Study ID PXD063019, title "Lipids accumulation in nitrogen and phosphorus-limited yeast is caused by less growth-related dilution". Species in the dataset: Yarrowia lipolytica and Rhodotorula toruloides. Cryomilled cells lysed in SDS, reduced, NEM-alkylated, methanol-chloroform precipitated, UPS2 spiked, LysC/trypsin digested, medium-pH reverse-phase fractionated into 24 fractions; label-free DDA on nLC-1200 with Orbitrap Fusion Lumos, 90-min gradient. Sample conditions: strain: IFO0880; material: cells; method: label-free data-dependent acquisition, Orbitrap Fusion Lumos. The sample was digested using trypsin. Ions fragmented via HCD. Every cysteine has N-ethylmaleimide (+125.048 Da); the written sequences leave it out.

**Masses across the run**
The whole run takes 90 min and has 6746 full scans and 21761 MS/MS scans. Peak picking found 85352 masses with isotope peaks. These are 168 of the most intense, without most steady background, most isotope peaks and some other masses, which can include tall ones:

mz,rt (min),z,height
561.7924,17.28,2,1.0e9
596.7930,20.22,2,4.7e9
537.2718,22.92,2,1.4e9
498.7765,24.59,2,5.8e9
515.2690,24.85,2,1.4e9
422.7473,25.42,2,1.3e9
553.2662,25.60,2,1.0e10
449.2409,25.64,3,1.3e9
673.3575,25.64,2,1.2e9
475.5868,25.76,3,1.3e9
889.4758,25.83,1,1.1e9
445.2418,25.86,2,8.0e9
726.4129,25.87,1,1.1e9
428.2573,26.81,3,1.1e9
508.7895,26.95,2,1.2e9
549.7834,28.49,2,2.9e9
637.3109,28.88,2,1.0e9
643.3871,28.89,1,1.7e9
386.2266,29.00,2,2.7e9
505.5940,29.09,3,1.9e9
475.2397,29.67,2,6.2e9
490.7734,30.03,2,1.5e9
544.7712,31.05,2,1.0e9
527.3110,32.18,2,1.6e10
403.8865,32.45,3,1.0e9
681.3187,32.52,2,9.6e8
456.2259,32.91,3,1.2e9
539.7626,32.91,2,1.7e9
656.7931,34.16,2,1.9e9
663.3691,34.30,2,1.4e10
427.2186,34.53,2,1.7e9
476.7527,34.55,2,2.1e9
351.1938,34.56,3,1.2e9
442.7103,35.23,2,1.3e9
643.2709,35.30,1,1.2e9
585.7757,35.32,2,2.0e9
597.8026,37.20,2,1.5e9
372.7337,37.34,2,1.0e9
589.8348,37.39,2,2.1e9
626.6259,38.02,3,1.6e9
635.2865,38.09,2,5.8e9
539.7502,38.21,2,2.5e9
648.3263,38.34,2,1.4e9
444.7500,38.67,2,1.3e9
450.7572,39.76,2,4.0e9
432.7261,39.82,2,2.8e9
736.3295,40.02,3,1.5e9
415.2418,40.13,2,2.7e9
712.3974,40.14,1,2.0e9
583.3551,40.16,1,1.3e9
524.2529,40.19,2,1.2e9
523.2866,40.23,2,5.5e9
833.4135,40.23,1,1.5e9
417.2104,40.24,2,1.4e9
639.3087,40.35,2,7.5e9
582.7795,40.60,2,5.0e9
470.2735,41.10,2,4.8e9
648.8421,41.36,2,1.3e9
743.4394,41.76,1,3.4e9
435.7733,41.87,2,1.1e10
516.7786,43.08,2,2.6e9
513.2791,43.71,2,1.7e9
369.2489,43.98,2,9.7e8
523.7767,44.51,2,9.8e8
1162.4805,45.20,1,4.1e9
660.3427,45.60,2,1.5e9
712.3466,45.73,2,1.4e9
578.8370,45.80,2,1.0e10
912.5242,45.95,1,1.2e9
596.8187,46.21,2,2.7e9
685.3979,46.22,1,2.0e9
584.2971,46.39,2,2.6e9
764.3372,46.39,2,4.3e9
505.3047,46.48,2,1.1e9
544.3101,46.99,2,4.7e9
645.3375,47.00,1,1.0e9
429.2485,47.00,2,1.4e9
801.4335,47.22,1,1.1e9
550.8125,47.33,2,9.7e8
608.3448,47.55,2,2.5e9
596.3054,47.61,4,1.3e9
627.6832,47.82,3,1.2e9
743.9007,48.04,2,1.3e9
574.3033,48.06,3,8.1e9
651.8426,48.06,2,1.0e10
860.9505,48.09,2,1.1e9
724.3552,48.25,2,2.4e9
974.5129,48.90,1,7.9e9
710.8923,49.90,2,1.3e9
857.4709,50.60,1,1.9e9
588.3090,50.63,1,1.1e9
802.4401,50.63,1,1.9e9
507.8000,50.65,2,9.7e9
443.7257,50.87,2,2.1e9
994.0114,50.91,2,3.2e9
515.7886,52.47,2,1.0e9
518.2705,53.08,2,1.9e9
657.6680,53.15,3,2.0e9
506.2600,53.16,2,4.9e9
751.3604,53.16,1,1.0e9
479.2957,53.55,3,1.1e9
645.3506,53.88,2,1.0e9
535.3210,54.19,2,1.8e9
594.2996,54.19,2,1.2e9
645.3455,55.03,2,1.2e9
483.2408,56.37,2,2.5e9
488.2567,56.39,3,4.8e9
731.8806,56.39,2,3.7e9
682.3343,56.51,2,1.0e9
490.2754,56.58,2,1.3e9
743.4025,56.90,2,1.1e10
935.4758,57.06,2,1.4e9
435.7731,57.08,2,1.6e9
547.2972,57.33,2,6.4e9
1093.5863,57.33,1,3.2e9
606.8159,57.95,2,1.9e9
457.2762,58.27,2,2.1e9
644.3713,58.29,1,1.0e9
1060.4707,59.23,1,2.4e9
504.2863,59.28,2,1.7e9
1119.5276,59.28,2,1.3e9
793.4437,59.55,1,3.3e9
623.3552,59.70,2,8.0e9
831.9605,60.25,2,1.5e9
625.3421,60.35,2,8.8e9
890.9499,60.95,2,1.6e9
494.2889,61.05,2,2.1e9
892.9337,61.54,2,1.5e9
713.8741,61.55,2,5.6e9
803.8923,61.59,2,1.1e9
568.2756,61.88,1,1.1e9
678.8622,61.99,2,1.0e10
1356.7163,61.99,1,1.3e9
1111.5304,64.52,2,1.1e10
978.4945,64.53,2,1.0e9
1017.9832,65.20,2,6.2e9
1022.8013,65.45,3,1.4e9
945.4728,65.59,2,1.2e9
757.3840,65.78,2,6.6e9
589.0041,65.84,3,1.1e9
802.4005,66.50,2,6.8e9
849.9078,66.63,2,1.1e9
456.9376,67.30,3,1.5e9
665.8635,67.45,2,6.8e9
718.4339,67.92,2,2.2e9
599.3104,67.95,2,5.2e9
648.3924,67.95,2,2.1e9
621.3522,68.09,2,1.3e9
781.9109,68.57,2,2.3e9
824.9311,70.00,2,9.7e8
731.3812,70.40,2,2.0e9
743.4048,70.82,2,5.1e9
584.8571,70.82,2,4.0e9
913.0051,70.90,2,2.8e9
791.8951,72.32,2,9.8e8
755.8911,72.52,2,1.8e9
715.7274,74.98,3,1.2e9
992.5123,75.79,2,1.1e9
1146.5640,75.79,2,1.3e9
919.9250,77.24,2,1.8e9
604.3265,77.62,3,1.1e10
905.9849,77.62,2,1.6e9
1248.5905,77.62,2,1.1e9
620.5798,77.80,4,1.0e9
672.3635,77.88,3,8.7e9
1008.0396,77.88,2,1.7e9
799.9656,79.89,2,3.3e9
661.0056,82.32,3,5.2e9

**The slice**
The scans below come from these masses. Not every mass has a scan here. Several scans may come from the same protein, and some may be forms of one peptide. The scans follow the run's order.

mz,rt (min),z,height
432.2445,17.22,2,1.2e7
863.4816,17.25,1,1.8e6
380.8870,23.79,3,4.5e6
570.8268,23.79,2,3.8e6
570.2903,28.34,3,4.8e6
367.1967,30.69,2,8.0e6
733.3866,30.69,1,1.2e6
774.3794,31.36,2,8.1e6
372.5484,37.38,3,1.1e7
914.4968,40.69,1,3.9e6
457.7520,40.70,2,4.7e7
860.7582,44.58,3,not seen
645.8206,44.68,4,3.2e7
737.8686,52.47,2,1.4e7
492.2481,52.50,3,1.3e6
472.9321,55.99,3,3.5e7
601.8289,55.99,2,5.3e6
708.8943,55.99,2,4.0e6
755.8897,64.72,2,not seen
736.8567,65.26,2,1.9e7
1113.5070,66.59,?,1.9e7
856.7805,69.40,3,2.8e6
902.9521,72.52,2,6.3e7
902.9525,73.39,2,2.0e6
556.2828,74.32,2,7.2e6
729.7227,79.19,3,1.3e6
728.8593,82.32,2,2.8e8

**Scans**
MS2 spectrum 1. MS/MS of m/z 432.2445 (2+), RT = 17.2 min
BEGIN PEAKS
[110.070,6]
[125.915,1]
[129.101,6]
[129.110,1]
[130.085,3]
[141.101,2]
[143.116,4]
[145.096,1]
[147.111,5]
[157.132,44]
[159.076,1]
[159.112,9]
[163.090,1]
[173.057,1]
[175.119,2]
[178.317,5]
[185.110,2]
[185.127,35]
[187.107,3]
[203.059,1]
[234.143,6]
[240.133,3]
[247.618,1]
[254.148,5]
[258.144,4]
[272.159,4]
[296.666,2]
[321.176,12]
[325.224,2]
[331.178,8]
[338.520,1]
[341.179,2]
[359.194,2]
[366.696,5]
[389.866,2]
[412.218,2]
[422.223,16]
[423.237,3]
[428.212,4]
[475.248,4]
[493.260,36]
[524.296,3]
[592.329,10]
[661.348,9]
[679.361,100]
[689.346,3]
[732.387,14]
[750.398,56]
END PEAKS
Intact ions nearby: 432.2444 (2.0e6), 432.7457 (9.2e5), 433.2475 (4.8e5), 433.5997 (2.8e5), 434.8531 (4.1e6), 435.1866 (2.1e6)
Ranked matches:
* IASVATSSK | 99%
Source protein: UDP-glucose 6-dehydrogenase (FGENESH: predicted gene_18.7, A0A061BIQ6)
Fragment annotation:
679.36,y7
750.40,y8
157.13,a2
493.26,y5
185.13,b2
422.22,y4
732.39,y8-H2O
321.18,y3
592.33,y6
661.35,y7-H2O
159.11,SV-CO internal
331.18,y7-H2O^2+
129.10,y1-H2O
234.14,y2
366.70,y8-H2O^2+
254.15,b3-H2O
147.11,y1
475.25,y5-H2O
272.16,b3
258.14,ASV internal
240.13,ASV-H2O internal
187.11,SV internal
423.24,precursor-H2O^2+
130.09,y1-NH3
359.19,SVAT internal
296.67,y6^2+
159.08,AS internal

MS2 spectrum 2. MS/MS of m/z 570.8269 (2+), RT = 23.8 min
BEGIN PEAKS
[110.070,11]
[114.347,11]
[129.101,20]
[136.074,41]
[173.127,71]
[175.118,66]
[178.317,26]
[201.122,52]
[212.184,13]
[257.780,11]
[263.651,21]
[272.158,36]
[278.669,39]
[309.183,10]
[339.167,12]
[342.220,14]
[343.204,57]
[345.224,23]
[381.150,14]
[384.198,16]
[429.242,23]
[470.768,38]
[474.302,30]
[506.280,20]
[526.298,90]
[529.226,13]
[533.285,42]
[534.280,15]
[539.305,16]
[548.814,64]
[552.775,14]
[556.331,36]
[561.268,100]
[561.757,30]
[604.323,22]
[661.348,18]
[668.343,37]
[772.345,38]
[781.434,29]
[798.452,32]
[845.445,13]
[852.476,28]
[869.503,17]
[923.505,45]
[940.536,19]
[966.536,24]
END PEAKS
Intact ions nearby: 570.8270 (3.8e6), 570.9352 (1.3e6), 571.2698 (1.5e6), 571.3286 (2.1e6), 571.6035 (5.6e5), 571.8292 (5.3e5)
Ranked matches:
* TVAALEGRPAR | 99%
Source protein: Proteophosphoglycan ppg4 (FGENESH: predicted gene_17.181, A0A0K3CRV9)
Fragment annotation:
173.13,a2
175.12,y1
343.20,b4
201.12,b2
923.51,y9-NH3
278.67,y5^2+
470.77,y9^2+
668.34,y6-NH3
272.16,b3
556.33,y5
798.45,b8
781.43,b8-NH3
852.48,y8-NH3
966.54,b10
940.54,y9
869.50,y8
539.31,y5-NH3

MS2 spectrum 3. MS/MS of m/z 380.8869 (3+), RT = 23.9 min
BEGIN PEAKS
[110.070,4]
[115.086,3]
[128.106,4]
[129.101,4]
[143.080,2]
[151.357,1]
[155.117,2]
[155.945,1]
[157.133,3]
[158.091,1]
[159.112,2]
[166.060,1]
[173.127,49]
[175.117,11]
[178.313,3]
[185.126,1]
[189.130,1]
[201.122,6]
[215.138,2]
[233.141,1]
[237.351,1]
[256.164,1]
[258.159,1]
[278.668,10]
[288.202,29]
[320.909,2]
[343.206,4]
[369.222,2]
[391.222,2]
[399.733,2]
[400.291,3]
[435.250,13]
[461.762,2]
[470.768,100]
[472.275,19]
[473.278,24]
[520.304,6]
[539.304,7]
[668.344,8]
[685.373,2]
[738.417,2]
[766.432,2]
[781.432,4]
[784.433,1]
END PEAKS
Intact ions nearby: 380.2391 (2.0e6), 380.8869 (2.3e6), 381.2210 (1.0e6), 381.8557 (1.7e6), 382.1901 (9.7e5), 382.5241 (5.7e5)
The same neutral mass as scan 2, at another charge and at about the same time. The peaks in common include scan 2's b2, y1, y5^2+ and y9^2+.
Ranked matches:
* TVAALEGRPAR | 99%
Source protein: Proteophosphoglycan ppg4 (FGENESH: predicted gene_17.181, A0A0K3CRV9)
Fragment annotation:
470.77,y9^2+
173.13,a2
435.25,y8^2+
175.12,y1
278.67,y5^2+
668.34,y6-NH3
539.30,y5-NH3
201.12,b2
520.30,y10^2+
343.21,y3
781.43,b8-NH3
115.09,AA-CO internal
143.08,AA internal
399.73,b8^2+
461.76,y9-H2O^2+
685.37,y6
391.22,y7-NH3^2+
256.16,AAL internal
158.09,y1-NH3

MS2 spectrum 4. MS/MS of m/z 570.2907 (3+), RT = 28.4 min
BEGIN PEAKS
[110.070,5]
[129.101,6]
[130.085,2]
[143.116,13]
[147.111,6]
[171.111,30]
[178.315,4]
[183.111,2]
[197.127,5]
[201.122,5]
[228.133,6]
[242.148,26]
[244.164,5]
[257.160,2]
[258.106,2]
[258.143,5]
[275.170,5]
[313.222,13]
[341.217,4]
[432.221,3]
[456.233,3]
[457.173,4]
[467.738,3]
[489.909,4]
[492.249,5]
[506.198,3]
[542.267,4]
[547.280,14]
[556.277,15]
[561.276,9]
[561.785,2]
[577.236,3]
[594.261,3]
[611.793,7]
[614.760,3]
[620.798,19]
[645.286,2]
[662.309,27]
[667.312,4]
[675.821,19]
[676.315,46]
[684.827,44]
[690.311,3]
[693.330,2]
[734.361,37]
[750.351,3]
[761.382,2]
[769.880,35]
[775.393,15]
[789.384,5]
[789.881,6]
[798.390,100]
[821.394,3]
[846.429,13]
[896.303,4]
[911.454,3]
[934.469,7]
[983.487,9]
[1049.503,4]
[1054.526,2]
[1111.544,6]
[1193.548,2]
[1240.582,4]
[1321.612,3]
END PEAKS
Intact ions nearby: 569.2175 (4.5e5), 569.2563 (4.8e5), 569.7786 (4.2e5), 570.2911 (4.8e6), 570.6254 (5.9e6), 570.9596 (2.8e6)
Ranked matches:
* LGAVQEGAHAIN(deam)GSQQK | 99%
Source protein: Proteophosphoglycan ppg4 (FGENESH: predicted gene_17.181, A0A0K3CRV9)
Fragment annotation:
798.39,y16^2+
676.32,y13-NH3^2+
684.83,y13^2+
734.36,y14^2+
769.88,y15^2+
171.11,b2
662.31,y6
242.15,b3
675.82,y13-H2O^2+
620.80,y12^2+
775.39,y7
556.28,y11^2+
547.28,y5
313.22,a4
846.43,y8
143.12,a2
983.49,y9
934.47,b10
611.79,y12-H2O^2+
129.10,y1-H2O
228.13,VQ internal
1111.54,y11
147.11,y1
789.88,y16-NH3^2+
258.14,y2-NH3
492.25,y9^2+
789.38,y16-H2O^2+
110.07,H immonium
275.17,y2
341.22,b4
1240.58,y12
489.91,y14^3+
467.74,b10^2+
432.22,b9^2+
645.29,y6-NH3
1054.53,y10
257.16,y2-H2O
258.11,QE internal
130.09,y1-NH3

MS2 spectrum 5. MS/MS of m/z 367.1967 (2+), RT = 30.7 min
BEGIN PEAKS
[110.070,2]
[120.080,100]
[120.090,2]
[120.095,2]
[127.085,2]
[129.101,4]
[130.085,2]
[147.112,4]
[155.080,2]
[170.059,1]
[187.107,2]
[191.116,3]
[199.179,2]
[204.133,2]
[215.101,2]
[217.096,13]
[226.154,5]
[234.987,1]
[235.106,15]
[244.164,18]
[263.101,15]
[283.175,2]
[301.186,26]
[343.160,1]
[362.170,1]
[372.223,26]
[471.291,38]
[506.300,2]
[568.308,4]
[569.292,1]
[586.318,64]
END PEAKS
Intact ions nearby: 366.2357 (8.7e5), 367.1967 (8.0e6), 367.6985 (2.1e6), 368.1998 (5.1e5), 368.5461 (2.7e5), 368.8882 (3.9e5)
Ranked matches:
* FDVAGPK | 95%
Source protein: BY PROTMAP: gi|472583956|gb|EMS21572.1| DNA ligase [Rhodosporidium toruloides NP11] (FGENESH: predicted gene_3.203, A0A0K3CFC3)
Fragment annotation:
120.08,F immonium
586.32,y6
471.29,y5
372.22,y4
301.19,y3
244.16,y2
263.10,b2
235.11,a2
226.15,y2-H2O
147.11,y1
129.10,y1-H2O
568.31,y6-H2O
127.09,GP-CO internal
187.11,DV-CO internal
283.18,y3-H2O
130.09,y1-NH3
155.08,GP internal
215.10,DV internal
362.17,b3
343.16,DVAG internal
569.29,y6-NH3

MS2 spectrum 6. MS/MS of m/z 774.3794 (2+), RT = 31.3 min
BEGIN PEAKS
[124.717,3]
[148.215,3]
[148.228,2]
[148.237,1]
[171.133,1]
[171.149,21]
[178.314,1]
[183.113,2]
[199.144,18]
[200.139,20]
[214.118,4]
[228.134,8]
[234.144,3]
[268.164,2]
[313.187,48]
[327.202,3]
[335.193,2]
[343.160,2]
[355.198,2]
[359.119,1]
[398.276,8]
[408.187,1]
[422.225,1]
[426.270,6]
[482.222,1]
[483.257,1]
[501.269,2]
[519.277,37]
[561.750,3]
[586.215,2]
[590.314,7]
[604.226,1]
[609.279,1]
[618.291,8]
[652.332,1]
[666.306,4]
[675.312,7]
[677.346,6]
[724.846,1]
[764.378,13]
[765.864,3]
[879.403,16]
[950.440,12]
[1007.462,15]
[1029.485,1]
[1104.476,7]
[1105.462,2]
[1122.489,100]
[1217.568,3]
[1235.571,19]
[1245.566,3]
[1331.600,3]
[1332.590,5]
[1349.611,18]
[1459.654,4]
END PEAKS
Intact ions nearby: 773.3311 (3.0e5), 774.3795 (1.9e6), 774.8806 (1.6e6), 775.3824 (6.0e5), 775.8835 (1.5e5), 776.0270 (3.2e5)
Ranked matches:
* VVNLDGADSSAPSTSK | 99%
Source protein: BY PROTMAP: gi|472583956|gb|EMS21572.1| DNA ligase [Rhodosporidium toruloides NP11] (FGENESH: predicted gene_3.203, A0A0K3CFC3)
Fragment annotation:
1122.49,y12
313.19,b3
519.28,y5
171.15,a2
200.14,NL-CO internal
1235.57,y13
199.14,b2
1349.61,y14
879.40,y9
1007.46,y11
764.38,y8
950.44,y10
228.13,NL internal
618.29,y13^2+
398.28,a4
590.31,y6
1104.48,y12-H2O
675.31,y14^2+
426.27,b4
677.35,y7
1332.59,y14-NH3
214.12,VN internal
666.31,y14-H2O^2+
234.14,y2
327.20,VNL internal
1331.60,y14-H2O
561.75,y12^2+
1217.57,y13-H2O
765.86,precursor-NH3^2+
1105.46,y12-NH3
335.19,y3
501.27,y5-H2O
343.16,NLD internal
422.23,y4
724.85,y15^2+
652.33,b7-NH3
609.28,y13-H2O^2+
359.12,DGAD internal
1029.49,b11

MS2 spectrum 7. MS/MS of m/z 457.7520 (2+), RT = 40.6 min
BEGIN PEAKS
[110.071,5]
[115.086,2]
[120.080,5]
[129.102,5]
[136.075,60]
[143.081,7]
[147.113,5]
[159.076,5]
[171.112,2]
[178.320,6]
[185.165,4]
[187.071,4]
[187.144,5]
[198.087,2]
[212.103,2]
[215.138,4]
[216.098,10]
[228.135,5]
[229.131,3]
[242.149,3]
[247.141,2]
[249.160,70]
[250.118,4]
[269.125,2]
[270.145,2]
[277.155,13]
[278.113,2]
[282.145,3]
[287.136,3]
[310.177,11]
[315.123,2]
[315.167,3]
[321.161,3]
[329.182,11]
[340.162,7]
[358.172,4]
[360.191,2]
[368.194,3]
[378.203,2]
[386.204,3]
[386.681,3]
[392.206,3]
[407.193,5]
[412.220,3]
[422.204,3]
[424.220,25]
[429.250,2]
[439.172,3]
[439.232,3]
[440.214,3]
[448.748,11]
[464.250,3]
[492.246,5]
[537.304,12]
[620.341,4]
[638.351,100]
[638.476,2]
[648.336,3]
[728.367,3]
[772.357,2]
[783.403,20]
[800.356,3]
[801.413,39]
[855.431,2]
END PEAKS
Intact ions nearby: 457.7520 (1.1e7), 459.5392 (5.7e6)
Ranked matches:
* LYTINYK | 99%
Source protein: GroES (Chaperonin 10)-like protein (AAT19DRAFT_16517, A0A2T0A3L9)
Fragment annotation:
638.35,y5
249.16,a2
136.08,Y immonium
801.41,y6
424.22,y3
783.40,y6-H2O
277.16,b2
537.30,y4
448.75,precursor-H2O^2+
310.18,y2
329.18,TIN internal
129.10,y1-H2O
147.11,y1
492.25,YTIN internal
407.19,y3-NH3
187.14,TI-CO internal
228.14,IN internal
250.12,NY-CO internal
620.34,y5-H2O
215.14,TI internal
392.21,y6-H2O^2+
378.20,b3
360.19,b3-H2O
278.11,NY internal

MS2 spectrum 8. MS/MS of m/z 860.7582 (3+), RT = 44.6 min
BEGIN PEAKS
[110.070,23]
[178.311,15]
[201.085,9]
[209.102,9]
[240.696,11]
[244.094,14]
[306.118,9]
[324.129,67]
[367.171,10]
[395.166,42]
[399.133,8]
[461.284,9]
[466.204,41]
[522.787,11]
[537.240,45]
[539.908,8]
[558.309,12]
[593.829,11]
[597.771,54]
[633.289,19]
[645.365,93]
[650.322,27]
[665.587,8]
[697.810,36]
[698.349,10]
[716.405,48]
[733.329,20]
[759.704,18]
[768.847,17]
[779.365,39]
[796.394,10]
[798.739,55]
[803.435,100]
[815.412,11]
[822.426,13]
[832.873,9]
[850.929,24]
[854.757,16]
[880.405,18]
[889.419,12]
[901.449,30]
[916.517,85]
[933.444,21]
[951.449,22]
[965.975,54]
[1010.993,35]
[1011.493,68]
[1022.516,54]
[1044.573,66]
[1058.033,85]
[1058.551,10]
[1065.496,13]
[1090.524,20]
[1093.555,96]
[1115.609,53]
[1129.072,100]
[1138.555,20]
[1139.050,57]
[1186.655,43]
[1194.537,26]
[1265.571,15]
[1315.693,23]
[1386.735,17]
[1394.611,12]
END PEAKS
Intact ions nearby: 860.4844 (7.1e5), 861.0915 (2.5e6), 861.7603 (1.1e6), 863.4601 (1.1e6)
Ranked matches:
* DAHAAAIETANEAEAAQLSAPSGTRK | 99%
Source protein: BY PROTMAP: gi|472587746|gb|EMS25242.1| zinc finger, RING-type domain containing protein [Rhodosporidium toruloides NP11] gi|647398806|emb|CDR43040.1| RHTO0S07e07118g1_1 [Rhodosporidium toruloides] (FGENESH: predicted gene_7.226, A0A0K3CHL8)
Fragment annotation:
1129.07,y23^2+
803.44,y8
1093.56,y22^2+
645.37,y6
1058.03,y21^2+
916.52,y9
324.13,b3
1044.57,y10
798.74,y24^3+
1022.52,y20^2+
965.98,y19^2+
597.77,b12^2+
1115.61,y11
716.41,y7
537.24,b6
1186.66,y12
395.17,b4
466.20,b5
779.37,b8
697.81,b14^2+
901.45,y18^2+
650.32,b7
1194.54,b12
850.93,y17^2+
110.07,H immonium
1315.69,y13
951.45,b10
933.44,b10-H2O
733.33,b15^2+
633.29,b13^2+
880.41,b9
1386.74,y14
768.85,b16^2+
854.76,precursor-H2O^3+
1265.57,b13
244.09,NE internal
1065.50,b11
1394.61,b14
558.31,y11^2+
889.42,b18^2+
593.83,y12^2+
522.79,y10^2+
815.41,y16^2+
367.17,a4
832.87,b17^2+
209.10,AH internal
201.09,EA internal
306.12,b3-H2O
461.28,y4

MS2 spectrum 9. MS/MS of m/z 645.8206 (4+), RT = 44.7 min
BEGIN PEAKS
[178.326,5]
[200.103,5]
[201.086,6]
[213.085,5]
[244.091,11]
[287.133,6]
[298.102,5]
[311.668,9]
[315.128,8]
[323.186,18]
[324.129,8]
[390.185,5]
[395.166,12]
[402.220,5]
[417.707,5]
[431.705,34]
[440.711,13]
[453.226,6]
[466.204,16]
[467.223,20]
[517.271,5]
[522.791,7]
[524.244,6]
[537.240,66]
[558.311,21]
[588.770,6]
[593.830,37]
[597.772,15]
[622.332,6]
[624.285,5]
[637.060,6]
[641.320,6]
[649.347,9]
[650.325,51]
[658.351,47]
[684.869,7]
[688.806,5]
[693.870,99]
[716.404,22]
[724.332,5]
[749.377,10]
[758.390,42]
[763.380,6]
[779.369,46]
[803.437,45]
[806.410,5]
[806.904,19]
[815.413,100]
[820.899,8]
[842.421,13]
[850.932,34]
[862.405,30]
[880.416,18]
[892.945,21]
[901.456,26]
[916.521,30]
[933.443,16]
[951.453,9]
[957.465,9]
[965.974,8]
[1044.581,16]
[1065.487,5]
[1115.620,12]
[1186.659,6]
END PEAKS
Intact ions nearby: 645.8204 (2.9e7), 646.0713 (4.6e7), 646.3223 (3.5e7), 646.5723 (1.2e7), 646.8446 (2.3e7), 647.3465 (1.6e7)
The same neutral mass as scan 8, in a different charge state and at about the same time. Recurring here: that scan's y11, y11^2+, y12, y12^2+, y16^2+, y17^2+, y18^2+ and y19^2+.
Ranked matches:
* DAHAAAIETANEAEAAQLSAPSGTRK | 99%
Source protein: BY PROTMAP: gi|472587746|gb|EMS25242.1| zinc finger, RING-type domain containing protein [Rhodosporidium toruloides NP11] gi|647398806|emb|CDR43040.1| RHTO0S07e07118g1_1 [Rhodosporidium toruloides] (FGENESH: predicted gene_7.226, A0A0K3CHL8)
Fragment annotation:
815.41,y16^2+
693.87,y14^2+
537.24,b6
650.33,b7
658.35,y13^2+
779.37,b8
803.44,y8
758.39,y15^2+
593.83,y12^2+
850.93,y17^2+
431.71,b9-H2O^2+
862.41,b9-H2O
916.52,y9
901.46,y18^2+
716.40,y7
558.31,y11^2+
892.95,y18-NH3^2+
467.22,b10-H2O^2+
806.90,y16-NH3^2+
880.42,b9
323.19,y6^2+
466.20,b5
933.44,b10-H2O
1044.58,y10
597.77,b12^2+
842.42,y17-NH3^2+
440.71,b9^2+
395.17,b4
1115.62,y11
244.09,NE internal
957.47,y19-NH3^2+
649.35,y13-H2O^2+
951.45,b10
965.97,y19^2+
315.13,ANE internal
324.13,b3
522.79,y10^2+
684.87,y14-H2O^2+
1186.66,y12
588.77,b12-H2O^2+
641.32,precursor-H2O^4+
201.09,EA internal
287.13,TAN internal
524.24,b11-H2O^2+
622.33,a7
624.29,b13-H2O^2+
1065.49,b11
724.33,b15-H2O^2+
806.41,y16-H2O^2+
200.10,AQ internal
390.19,b8^2+
688.81,b14-H2O^2+
402.22,y8^2+

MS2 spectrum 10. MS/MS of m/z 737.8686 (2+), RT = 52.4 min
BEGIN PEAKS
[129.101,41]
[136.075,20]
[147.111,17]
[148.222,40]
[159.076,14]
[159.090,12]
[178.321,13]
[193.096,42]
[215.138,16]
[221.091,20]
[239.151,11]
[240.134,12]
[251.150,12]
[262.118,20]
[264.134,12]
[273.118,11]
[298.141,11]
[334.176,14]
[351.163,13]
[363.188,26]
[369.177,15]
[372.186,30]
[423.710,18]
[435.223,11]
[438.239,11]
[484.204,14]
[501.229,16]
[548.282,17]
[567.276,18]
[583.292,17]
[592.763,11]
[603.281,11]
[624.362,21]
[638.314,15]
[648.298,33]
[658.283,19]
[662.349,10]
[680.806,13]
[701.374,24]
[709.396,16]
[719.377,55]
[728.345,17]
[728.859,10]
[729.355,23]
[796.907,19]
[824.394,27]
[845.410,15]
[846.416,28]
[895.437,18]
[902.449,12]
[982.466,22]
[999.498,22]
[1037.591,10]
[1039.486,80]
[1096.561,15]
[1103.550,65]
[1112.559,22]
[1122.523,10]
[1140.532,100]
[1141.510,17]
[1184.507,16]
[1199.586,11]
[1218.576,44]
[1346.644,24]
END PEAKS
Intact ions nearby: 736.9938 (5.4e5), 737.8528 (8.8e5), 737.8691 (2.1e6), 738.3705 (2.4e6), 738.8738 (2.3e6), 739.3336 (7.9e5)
Ranked matches:
* KQDPTGWWISEK | 98%
Source protein: BY PROTMAP: gi|472583956|gb|EMS21572.1| DNA ligase [Rhodosporidium toruloides NP11] (FGENESH: predicted gene_3.203, A0A0K3CFC3)
Fragment annotation:
1103.55,y9
1218.58,y10
129.10,y1-H2O
372.19,b3
363.19,y3
1346.64,y11
729.36,precursor-NH3^2+
1112.56,b9
147.11,y1
240.13,b2-NH3
159.09,W immonium
239.15,b2-H2O
1199.59,b10
728.86,precursor-H2O^2+
662.35,y5
Another precursor seems to contribute: GYITGSAWAEYQK (2+, m/z 737.35): b2 221.09, b3 334.18, b4 435.22, y4 567.28, y5 638.31, y6 824.39, y8 982.47, y9 1039.49, y10 1140.53

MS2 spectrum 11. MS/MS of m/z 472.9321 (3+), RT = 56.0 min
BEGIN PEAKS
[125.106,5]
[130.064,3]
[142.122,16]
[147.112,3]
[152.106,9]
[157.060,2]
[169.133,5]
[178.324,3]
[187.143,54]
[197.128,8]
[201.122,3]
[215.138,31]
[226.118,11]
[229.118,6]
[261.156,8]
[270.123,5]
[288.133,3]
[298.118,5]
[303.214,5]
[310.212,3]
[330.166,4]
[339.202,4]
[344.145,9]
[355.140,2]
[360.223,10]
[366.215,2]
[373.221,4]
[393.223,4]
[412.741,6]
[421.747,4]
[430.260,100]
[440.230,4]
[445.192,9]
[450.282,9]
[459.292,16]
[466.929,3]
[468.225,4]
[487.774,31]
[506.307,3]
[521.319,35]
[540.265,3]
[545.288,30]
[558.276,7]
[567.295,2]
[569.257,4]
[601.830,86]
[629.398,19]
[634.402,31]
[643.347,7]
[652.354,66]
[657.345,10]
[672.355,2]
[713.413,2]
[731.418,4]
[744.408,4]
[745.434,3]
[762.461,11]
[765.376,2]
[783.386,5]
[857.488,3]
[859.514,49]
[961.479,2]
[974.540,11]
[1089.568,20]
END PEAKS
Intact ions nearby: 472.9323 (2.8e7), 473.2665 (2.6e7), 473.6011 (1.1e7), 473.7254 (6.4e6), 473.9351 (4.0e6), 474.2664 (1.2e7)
Ranked matches:
* LTLDDPQIAFRK | 99%
Source protein: Globin domain containing protein (Rt10032_c02g0770, A0A511K8T0)
Fragment annotation:
430.26,y7^2+
601.83,y10^2+
652.35,y11^2+
187.14,a2
859.51,y7
521.32,y4
487.77,y8^2+
634.40,y5
215.14,b2
545.29,y9^2+
1089.57,y9
226.12,PQ internal
762.46,y6
974.54,y8
344.15,LDD internal
445.19,TLDD internal
450.28,y3
197.13,b2-H2O
558.28,b5
643.35,y11-H2O^2+
229.12,LD internal
783.39,b7
303.21,y2
373.22,y6-NH3^2+
421.75,y7-NH3^2+
330.17,TLD internal
339.20,PQI internal
540.27,b5-H2O
201.12,LD-CO internal
745.43,y6-NH3
147.11,y1
310.21,b3-H2O
466.93,precursor-H2O^3+
713.41,PQIAFR internal
765.38,b7-H2O

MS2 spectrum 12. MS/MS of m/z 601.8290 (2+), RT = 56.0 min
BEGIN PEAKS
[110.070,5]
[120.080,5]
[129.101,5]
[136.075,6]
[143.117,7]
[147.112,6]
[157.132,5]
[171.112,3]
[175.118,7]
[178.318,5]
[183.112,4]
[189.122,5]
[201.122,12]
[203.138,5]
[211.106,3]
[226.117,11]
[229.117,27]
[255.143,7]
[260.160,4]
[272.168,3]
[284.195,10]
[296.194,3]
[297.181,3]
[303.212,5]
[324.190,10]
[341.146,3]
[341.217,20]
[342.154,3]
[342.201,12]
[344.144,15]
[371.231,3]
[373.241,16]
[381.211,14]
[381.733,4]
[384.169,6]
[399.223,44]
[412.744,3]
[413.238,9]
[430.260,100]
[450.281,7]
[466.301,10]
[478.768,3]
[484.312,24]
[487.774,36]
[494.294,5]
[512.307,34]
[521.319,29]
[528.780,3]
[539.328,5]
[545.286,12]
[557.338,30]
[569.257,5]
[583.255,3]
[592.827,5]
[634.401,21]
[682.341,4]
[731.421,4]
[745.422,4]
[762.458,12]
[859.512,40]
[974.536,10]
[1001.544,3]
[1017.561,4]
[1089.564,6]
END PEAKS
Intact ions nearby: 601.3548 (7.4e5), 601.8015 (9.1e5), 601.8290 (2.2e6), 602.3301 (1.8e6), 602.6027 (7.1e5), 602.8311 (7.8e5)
Compared with scan 11, the neutral mass is about 214.13 Da lighter. The two peak together, so the shorter may have broken off the longer in the ion source. The peaks in common include scan 11's y5, y6, y7, y7^2+, y8, y8^2+, y9 and y9^2+. Moved by the same mass: that scan's b5 to 344.14 (b3 here), b7 to 569.26 (b5 here).
Ranked matches:
* LDDPQIAFRK | 99%
Source protein: Globin domain containing protein (Rt10032_c02g0770, A0A511K8T0)
Fragment annotation:
430.26,y7^2+
859.51,y7
487.77,y8^2+
521.32,y4
229.12,b2
634.40,y5
344.14,b3
762.46,y6
201.12,a2
545.29,y9^2+
226.12,PQ internal
974.54,y8
450.28,y3
1089.56,y9
147.11,y1
592.83,precursor-H2O^2+
569.26,b5
303.21,y2
120.08,F immonium
129.10,y1-H2O
682.34,b6
381.73,y6^2+
341.15,DPQ internal
478.77,y8-H2O^2+
528.78,b9^2+
211.11,b2-H2O

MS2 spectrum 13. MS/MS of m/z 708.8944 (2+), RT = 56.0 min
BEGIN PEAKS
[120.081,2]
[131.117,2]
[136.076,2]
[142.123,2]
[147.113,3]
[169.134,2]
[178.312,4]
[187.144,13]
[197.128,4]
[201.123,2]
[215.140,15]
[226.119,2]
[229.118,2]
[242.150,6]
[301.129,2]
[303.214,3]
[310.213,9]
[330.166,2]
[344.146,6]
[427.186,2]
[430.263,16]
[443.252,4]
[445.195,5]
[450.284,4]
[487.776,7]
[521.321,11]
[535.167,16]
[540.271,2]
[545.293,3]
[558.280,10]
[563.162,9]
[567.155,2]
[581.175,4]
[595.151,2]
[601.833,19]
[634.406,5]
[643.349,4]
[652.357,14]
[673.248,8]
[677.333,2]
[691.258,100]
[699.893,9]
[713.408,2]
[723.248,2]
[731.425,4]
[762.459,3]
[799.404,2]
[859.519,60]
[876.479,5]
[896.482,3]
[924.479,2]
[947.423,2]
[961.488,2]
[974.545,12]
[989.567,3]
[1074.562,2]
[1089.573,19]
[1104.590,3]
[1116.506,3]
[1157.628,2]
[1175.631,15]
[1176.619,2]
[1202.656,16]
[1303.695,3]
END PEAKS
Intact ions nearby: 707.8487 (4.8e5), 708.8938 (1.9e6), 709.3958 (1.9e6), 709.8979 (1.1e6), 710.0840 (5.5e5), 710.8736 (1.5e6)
The same neutral mass as scan 11, in a different charge state and at about the same time. The peaks in common include scan 11's y7, y7^2+, y8, y8^2+, y9, y9^2+, y10^2+ and y11^2+.
Ranked matches:
* LTLDDPQIAFRK | 99%
Source protein: Globin domain containing protein (Rt10032_c02g0770, A0A511K8T0)
Fragment annotation:
859.52,y7
601.83,y10^2+
1089.57,y9
1202.66,y10
430.26,y7^2+
215.14,b2
652.36,y11^2+
187.14,a2
974.55,y8
521.32,y4
558.28,b5
699.89,precursor-H2O^2+
310.21,b3-H2O
487.78,y8^2+
242.15,QI internal
344.15,LDD internal
634.41,y5
445.20,TLDD internal
197.13,b2-H2O
443.25,b4
450.28,y3
643.35,y11-H2O^2+
303.21,y2
762.46,y6
147.11,y1
1303.70,y11
896.48,b8
545.29,y9^2+
120.08,F immonium
226.12,PQ internal
540.27,b5-H2O
713.41,PQIAFR internal
330.17,TLD internal
229.12,LD internal
201.12,LD-CO internal

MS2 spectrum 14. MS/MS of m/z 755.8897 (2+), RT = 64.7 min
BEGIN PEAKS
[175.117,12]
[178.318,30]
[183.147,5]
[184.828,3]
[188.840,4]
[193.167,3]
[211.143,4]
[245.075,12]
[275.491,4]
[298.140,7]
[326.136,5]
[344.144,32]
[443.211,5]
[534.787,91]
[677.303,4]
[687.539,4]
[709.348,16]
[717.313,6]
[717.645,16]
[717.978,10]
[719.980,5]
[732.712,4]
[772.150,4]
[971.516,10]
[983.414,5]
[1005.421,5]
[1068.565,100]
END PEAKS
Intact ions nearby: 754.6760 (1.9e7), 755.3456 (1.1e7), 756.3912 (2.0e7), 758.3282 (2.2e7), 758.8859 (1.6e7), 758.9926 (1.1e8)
Ranked matches:
* EDVVPPLLSEQER | 90%
Source protein: Proteophosphoglycan ppg4 (FGENESH: predicted gene_17.181, A0A0K3CRV9)
Fragment annotation:
1068.57,y9
534.79,y9^2+
344.14,b3
245.08,b2
175.12,y1
971.52,y8
326.14,b3-H2O
183.15,PL-CO internal
443.21,b4
211.14,PL internal

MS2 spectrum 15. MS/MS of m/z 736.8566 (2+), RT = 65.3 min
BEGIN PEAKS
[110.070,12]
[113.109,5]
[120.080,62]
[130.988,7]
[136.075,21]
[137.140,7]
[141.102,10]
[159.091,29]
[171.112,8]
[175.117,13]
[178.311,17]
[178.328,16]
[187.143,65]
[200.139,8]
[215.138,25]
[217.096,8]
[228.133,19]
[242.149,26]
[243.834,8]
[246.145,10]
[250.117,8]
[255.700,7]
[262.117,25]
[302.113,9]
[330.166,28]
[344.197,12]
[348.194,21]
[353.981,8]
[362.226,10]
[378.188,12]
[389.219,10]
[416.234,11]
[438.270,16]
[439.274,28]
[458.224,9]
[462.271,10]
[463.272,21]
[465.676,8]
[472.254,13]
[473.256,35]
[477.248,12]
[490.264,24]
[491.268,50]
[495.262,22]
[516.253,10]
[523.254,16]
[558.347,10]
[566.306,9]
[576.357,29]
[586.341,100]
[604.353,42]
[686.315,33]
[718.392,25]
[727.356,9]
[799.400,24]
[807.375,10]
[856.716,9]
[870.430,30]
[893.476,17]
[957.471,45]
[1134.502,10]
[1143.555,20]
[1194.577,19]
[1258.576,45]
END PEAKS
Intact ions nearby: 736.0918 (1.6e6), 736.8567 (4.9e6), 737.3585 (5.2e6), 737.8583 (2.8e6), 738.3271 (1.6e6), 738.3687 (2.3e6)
Ranked matches:
* TLDWSAIYASM(ox)AK | 99%
Source protein: UDP-glucose 6-dehydrogenase (FGENESH: predicted gene_18.7, A0A061BIQ6)
Fragment annotation:
187.14,a2
1258.58,y11
957.47,y9
686.32,y6
870.43,y8
159.09,W immonium
330.17,b3
215.14,b2
799.40,y7
348.19,AIY internal
136.08,Y immonium
1143.56,y10
1194.58,y11-CH4SO
893.48,y9-CH4SO
523.25,y5
516.25,b4
200.14,y2-H2O

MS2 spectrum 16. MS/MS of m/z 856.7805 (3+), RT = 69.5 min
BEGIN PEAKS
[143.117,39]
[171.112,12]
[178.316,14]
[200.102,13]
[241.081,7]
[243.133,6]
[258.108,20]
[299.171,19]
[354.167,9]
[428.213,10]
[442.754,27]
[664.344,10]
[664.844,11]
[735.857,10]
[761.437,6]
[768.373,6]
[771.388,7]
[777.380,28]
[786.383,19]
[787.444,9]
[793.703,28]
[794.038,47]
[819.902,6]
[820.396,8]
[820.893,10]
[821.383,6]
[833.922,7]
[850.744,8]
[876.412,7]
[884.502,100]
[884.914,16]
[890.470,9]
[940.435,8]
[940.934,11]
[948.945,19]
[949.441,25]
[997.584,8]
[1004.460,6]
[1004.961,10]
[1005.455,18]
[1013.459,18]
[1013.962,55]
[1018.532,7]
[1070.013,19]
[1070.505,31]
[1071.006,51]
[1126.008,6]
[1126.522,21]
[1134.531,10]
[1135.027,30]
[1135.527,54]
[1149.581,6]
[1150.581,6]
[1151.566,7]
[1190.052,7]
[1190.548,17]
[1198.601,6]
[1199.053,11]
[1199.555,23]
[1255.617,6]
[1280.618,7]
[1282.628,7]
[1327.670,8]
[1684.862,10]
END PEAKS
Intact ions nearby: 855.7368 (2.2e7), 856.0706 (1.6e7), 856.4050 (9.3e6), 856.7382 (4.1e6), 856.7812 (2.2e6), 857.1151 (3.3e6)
Ranked matches:
* NPFANARPATSAGSQTLPPPLSFAR | 90%
Source protein: Proteophosphoglycan ppg4 (FGENESH: predicted gene_17.181, A0A0K3CRV9)
Fragment annotation:
884.50,y8
777.38,b16-H2O^2+
442.75,y8^2+
786.38,b16^2+
735.86,b15^2+
1684.86,b17
428.21,PATSA internal
787.44,y7
890.47,y18-H2O^2+
997.58,y9
833.92,b17-H2O^2+
771.39,b7
1198.60,b12
1255.62,b13

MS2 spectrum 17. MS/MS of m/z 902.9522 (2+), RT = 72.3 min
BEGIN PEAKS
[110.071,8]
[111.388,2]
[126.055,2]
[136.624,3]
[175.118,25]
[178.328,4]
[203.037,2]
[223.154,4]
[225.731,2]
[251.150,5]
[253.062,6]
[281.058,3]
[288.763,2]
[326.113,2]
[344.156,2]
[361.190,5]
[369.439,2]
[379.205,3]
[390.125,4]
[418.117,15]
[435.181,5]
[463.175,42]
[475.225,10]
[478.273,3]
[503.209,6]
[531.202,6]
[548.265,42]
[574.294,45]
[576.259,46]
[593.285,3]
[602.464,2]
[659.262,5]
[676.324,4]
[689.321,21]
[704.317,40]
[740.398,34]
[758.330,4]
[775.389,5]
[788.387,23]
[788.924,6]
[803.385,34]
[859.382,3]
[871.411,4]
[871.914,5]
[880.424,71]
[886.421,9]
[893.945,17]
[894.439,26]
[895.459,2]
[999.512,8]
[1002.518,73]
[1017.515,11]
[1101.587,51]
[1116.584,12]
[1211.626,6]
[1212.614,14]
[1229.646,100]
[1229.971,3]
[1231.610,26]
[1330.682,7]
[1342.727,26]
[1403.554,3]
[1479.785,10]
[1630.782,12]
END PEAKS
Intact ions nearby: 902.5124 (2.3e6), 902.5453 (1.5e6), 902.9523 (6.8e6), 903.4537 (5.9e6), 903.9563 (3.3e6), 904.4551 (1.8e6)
Ranked matches:
* CPHIQVTIVDVNADR | 99%
Source protein: UDP-glucose 6-dehydrogenase (FGENESH: predicted gene_18.7, A0A061BIQ6)
Fragment annotation:
1229.65,y11
1002.52,y9
1101.59,y10
576.26,b4
574.29,y5
548.27,a4
463.18,b3
704.32,b5
803.39,b6
740.40,y13^2+
894.44,precursor-NH3^2+
1342.73,y12
1231.61,b10
175.12,y1
788.39,y7
689.32,y6
893.95,precursor-H2O^2+
1212.61,y11-NH3
1630.78,b14
1116.58,b9
1017.52,b8
475.23,y4
1479.79,y13
886.42,b7-H2O
110.07,H immonium
999.51,b8-H2O
1330.68,b11
788.92,y14^2+
1211.63,y11-H2O
775.39,a6
251.15,HI internal
435.18,a3
676.32,a5
223.15,HI-CO internal
379.21,HIQ internal
478.27,HIQV internal
326.11,b2
344.16,y3-NH3

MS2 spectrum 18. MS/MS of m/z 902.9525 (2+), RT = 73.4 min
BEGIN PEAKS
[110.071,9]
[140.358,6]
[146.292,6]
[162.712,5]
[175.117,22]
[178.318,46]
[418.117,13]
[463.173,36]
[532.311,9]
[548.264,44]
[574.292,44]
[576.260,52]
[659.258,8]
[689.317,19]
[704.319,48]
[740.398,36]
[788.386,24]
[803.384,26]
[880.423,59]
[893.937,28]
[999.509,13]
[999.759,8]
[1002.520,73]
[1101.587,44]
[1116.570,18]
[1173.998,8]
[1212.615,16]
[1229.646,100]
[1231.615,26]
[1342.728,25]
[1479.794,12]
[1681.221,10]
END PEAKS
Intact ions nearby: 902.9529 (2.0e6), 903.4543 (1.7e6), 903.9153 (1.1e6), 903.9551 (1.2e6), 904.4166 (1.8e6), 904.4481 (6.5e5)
The same precursor as scan 17. Recurring here: scan 17's y6, y7, y9, y10, y11, y12, y13 and y13^2+.
Ranked matches:
* CPHIQVTIVDVNADR | 99%
Source protein: UDP-glucose 6-dehydrogenase (FGENESH: predicted gene_18.7, A0A061BIQ6)
Fragment annotation:
1229.65,y11
1002.52,y9
576.26,b4
704.32,b5
574.29,y5
548.26,a4
1101.59,y10
740.40,y13^2+
463.17,b3
893.94,precursor-H2O^2+
1231.62,b10
803.38,b6
1342.73,y12
788.39,y7
175.12,y1
689.32,y6
1116.57,b9
1212.62,y11-NH3
999.51,b8-H2O
1479.79,y13
110.07,H immonium

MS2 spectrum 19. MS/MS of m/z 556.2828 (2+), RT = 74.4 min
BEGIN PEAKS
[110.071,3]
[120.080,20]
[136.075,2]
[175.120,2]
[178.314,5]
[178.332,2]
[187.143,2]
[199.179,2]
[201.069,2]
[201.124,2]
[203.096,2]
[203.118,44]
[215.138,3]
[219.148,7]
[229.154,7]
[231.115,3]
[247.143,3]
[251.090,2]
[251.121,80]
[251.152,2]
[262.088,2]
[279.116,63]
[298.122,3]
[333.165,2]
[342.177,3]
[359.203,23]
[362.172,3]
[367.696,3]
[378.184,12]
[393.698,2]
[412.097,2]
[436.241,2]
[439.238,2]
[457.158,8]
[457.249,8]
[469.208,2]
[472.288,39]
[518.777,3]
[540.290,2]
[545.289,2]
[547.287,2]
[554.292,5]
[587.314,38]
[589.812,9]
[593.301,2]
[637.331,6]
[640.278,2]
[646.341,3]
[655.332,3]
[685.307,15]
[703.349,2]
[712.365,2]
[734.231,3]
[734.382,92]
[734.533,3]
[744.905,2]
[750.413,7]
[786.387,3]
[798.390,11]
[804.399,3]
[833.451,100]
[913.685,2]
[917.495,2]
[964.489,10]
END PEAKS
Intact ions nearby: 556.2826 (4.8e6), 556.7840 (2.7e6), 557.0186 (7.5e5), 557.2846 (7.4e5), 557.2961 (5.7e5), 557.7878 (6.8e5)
Ranked matches:
* FMVFDIPSR | 99%
Source protein: BY PROTMAP: gi|472583956|gb|EMS21572.1| DNA ligase [Rhodosporidium toruloides NP11] (FGENESH: predicted gene_3.203, A0A0K3CFC3)
Fragment annotation:
833.45,y7
734.38,y6
251.12,a2
279.12,b2
472.29,y4
587.31,y5
359.20,y3
120.08,F immonium
378.18,b3
964.49,y8
219.15,VF-CO internal
247.14,VF internal
362.17,VFD internal
231.12,MV internal
367.70,y6^2+
342.18,y3-NH3
175.12,y1
640.28,b5
Another precursor seems to contribute: GRDLGFGTILNFQTK (3+, m/z 556.30): y5 637.33, b7 703.35, y6 750.41, b8 804.40

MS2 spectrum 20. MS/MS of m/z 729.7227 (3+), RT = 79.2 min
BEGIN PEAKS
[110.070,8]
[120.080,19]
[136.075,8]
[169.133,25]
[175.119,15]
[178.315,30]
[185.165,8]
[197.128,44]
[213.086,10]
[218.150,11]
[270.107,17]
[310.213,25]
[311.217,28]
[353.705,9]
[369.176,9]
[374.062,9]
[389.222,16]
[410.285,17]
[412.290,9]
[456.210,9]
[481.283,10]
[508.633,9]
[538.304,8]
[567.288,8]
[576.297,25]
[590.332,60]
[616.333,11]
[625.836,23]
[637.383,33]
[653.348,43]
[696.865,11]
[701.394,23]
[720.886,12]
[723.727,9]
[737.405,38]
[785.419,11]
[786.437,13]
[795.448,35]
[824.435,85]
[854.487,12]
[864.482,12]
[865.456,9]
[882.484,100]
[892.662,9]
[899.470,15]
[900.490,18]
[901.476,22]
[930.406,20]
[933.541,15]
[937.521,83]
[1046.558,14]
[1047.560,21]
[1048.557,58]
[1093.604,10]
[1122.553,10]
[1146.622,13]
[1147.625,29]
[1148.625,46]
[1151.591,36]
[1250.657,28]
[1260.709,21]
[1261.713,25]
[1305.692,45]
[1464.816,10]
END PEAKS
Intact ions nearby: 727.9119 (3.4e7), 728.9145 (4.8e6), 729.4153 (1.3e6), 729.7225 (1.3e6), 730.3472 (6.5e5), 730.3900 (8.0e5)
Ranked matches:
* RNPLGVSASPDGVLSFPFQAK | 99%
Source protein: FGENESH: predicted gene_5.20 protein (FGENESH: predicted gene_5.20, A0A0K3CA34)
Fragment annotation:
882.48,b9
824.44,y7
937.52,y8
590.33,y5
1305.69,y12
653.35,y12^2+
737.41,y6
1151.59,b12
795.45,b8
637.38,b6
1250.66,b13
576.30,b12^2+
625.84,b13^2+
901.48,y18-H2O^2+
120.08,F immonium
389.22,b8-H2O^2+
854.49,a9
864.48,b9-H2O
696.87,y13^2+
218.15,y2
1093.60,y10
369.18,PDGV internal
723.73,precursor-H2O^3+
353.71,b7-H2O^2+
865.46,b9-NH3
567.29,b12-H2O^2+

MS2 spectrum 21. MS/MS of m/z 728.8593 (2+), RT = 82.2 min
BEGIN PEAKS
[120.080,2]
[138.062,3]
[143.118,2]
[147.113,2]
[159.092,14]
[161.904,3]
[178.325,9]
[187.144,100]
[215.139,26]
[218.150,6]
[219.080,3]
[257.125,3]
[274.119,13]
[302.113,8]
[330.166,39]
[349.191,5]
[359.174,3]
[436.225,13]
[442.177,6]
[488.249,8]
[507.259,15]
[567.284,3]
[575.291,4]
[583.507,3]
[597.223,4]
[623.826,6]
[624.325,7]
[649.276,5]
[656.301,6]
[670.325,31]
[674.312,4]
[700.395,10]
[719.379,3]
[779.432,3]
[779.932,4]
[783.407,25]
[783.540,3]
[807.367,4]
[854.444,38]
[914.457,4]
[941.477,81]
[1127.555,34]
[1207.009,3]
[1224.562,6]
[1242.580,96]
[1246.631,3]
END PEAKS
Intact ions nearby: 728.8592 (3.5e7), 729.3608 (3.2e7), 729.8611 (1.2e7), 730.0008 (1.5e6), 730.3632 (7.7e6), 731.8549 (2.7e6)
Relative to scan 15, this peptide measures about 15.99 Da lighter. Recurring here: that scan's b2 and b3. Shifted by that mass: that scan's y5 to 507.26, y6 to 670.33, y7 to 783.41, y8 to 854.44, y9 to 941.48.
Ranked matches:
* TLDWSAIYASMAK | 99%
Source protein: UDP-glucose 6-dehydrogenase (FGENESH: predicted gene_18.7, A0A061BIQ6)
Fragment annotation:
187.14,a2
1242.58,y11
941.48,y9
330.17,b3
854.44,y8
1127.56,y10
670.33,y6
215.14,b2
783.41,y7
507.26,y5
159.09,W immonium
274.12,WS internal
436.23,y4
302.11,DW internal
218.15,y2
656.30,b6-H2O
1224.56,y11-H2O
349.19,y3
674.31,b6
219.08,SM internal
147.11,y1

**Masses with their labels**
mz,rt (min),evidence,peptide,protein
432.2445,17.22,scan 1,IASVATSSK,UDP-glucose 6-dehydrogenase (A0A061BIQ6)
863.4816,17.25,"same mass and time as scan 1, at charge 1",IASVATSSK,UDP-glucose 6-dehydrogenase (A0A061BIQ6)
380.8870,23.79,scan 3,TVAALEGRPAR,Proteophosphoglycan ppg4 (A0A0K3CRV9)
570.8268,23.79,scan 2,TVAALEGRPAR,Proteophosphoglycan ppg4 (A0A0K3CRV9)
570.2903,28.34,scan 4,LGAVQEGAHAIN(deam)GSQQK,Proteophosphoglycan ppg4 (A0A0K3CRV9)
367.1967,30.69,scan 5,FDVAGPK,BY PROTMAP: gi|472583956|gb|EMS21572.1| DNA ligase [Rhodosporidium toruloides NP11] (A0A0K3CFC3)
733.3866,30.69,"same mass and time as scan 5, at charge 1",FDVAGPK,BY PROTMAP: gi|472583956|gb|EMS21572.1| DNA ligase [Rhodosporidium toruloides NP11] (A0A0K3CFC3)
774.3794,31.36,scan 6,VVNLDGADSSAPSTSK,BY PROTMAP: gi|472583956|gb|EMS21572.1| DNA ligase [Rhodosporidium toruloides NP11] (A0A0K3CFC3)
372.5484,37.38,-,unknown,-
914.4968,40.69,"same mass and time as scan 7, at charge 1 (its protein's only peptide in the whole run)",LYTINYK,GroES (Chaperonin 10)-like protein (A0A2T0A3L9) (rests on one peptide)
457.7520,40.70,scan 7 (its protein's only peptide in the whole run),LYTINYK,GroES (Chaperonin 10)-like protein (A0A2T0A3L9) (rests on one peptide)
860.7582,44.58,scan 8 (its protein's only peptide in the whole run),DAHAAAIETANEAEAAQLSAPSGTRK,"BY PROTMAP: gi|472587746|gb|EMS25242.1| zinc finger, RING-type domain containing protein [Rhodosporidium toruloides NP11] gi|647398806|emb|CDR43040.1| RHTO0S07e07118g1_1 [Rhodosporidium toruloides] (A0A0K3CHL8) (rests on one peptide)"
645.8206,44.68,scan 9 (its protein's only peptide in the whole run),DAHAAAIETANEAEAAQLSAPSGTRK,"BY PROTMAP: gi|472587746|gb|EMS25242.1| zinc finger, RING-type domain containing protein [Rhodosporidium toruloides NP11] gi|647398806|emb|CDR43040.1| RHTO0S07e07118g1_1 [Rhodosporidium toruloides] (A0A0K3CHL8) (rests on one peptide)"
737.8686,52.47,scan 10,KQDPTGWWISEK,BY PROTMAP: gi|472583956|gb|EMS21572.1| DNA ligase [Rhodosporidium toruloides NP11] (A0A0K3CFC3)
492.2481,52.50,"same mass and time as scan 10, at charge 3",KQDPTGWWISEK,BY PROTMAP: gi|472583956|gb|EMS21572.1| DNA ligase [Rhodosporidium toruloides NP11] (A0A0K3CFC3)
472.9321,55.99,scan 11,LTLDDPQIAFRK,Globin domain containing protein (A0A511K8T0)
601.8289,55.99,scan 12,LDDPQIAFRK,Globin domain containing protein (A0A511K8T0)
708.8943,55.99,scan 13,LTLDDPQIAFRK,Globin domain containing protein (A0A511K8T0)
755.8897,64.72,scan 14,EDVVPPLLSEQER,Proteophosphoglycan ppg4 (A0A0K3CRV9)
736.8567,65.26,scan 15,TLDWSAIYASM(ox)AK,UDP-glucose 6-dehydrogenase (A0A061BIQ6)
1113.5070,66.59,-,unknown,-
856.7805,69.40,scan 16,NPFANARPATSAGSQTLPPPLSFAR,Proteophosphoglycan ppg4 (A0A0K3CRV9)
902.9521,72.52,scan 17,CPHIQVTIVDVNADR,UDP-glucose 6-dehydrogenase (A0A061BIQ6)
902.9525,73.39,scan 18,CPHIQVTIVDVNADR,UDP-glucose 6-dehydrogenase (A0A061BIQ6)
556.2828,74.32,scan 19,FMVFDIPSR,BY PROTMAP: gi|472583956|gb|EMS21572.1| DNA ligase [Rhodosporidium toruloides NP11] (A0A0K3CFC3)
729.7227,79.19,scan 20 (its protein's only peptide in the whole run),RNPLGVSASPDGVLSFPFQAK,FGENESH: predicted gene_5.20 protein (A0A0K3CA34) (rests on one peptide)
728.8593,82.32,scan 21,TLDWSAIYASMAK,UDP-glucose 6-dehydrogenase (A0A061BIQ6)

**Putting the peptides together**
- Scans 1, 15, 17, 18 and 21: 3 peptides of UDP-glucose 6-dehydrogenase (FGENESH: predicted gene_18.7, A0A061BIQ6). These scans cover residues 33-47, 122-130 and 429-441 of its 473 residues.
- Scans 2, 3, 4, 14 and 16: 4 peptides of Proteophosphoglycan ppg4 (FGENESH: predicted gene_17.181, A0A0K3CRV9). These scans cover residues 42-54, 221-237, 240-264 and 855-865 of its 903 residues.
- Scans 5, 6, 10 and 19: 4 peptides of BY PROTMAP: gi|472583956|gb|EMS21572.1| DNA ligase [Rhodosporidium toruloides NP11] (FGENESH: predicted gene_3.203, A0A0K3CFC3). These scans cover residues 186-201, 257-268, 336-344 and 528-534 of its 545 residues.
- Scans 11, 12 and 13: 2 peptides of Globin domain containing protein (Rt10032_c02g0770, A0A511K8T0). These scans cover residues 92-103 of its 227 residues.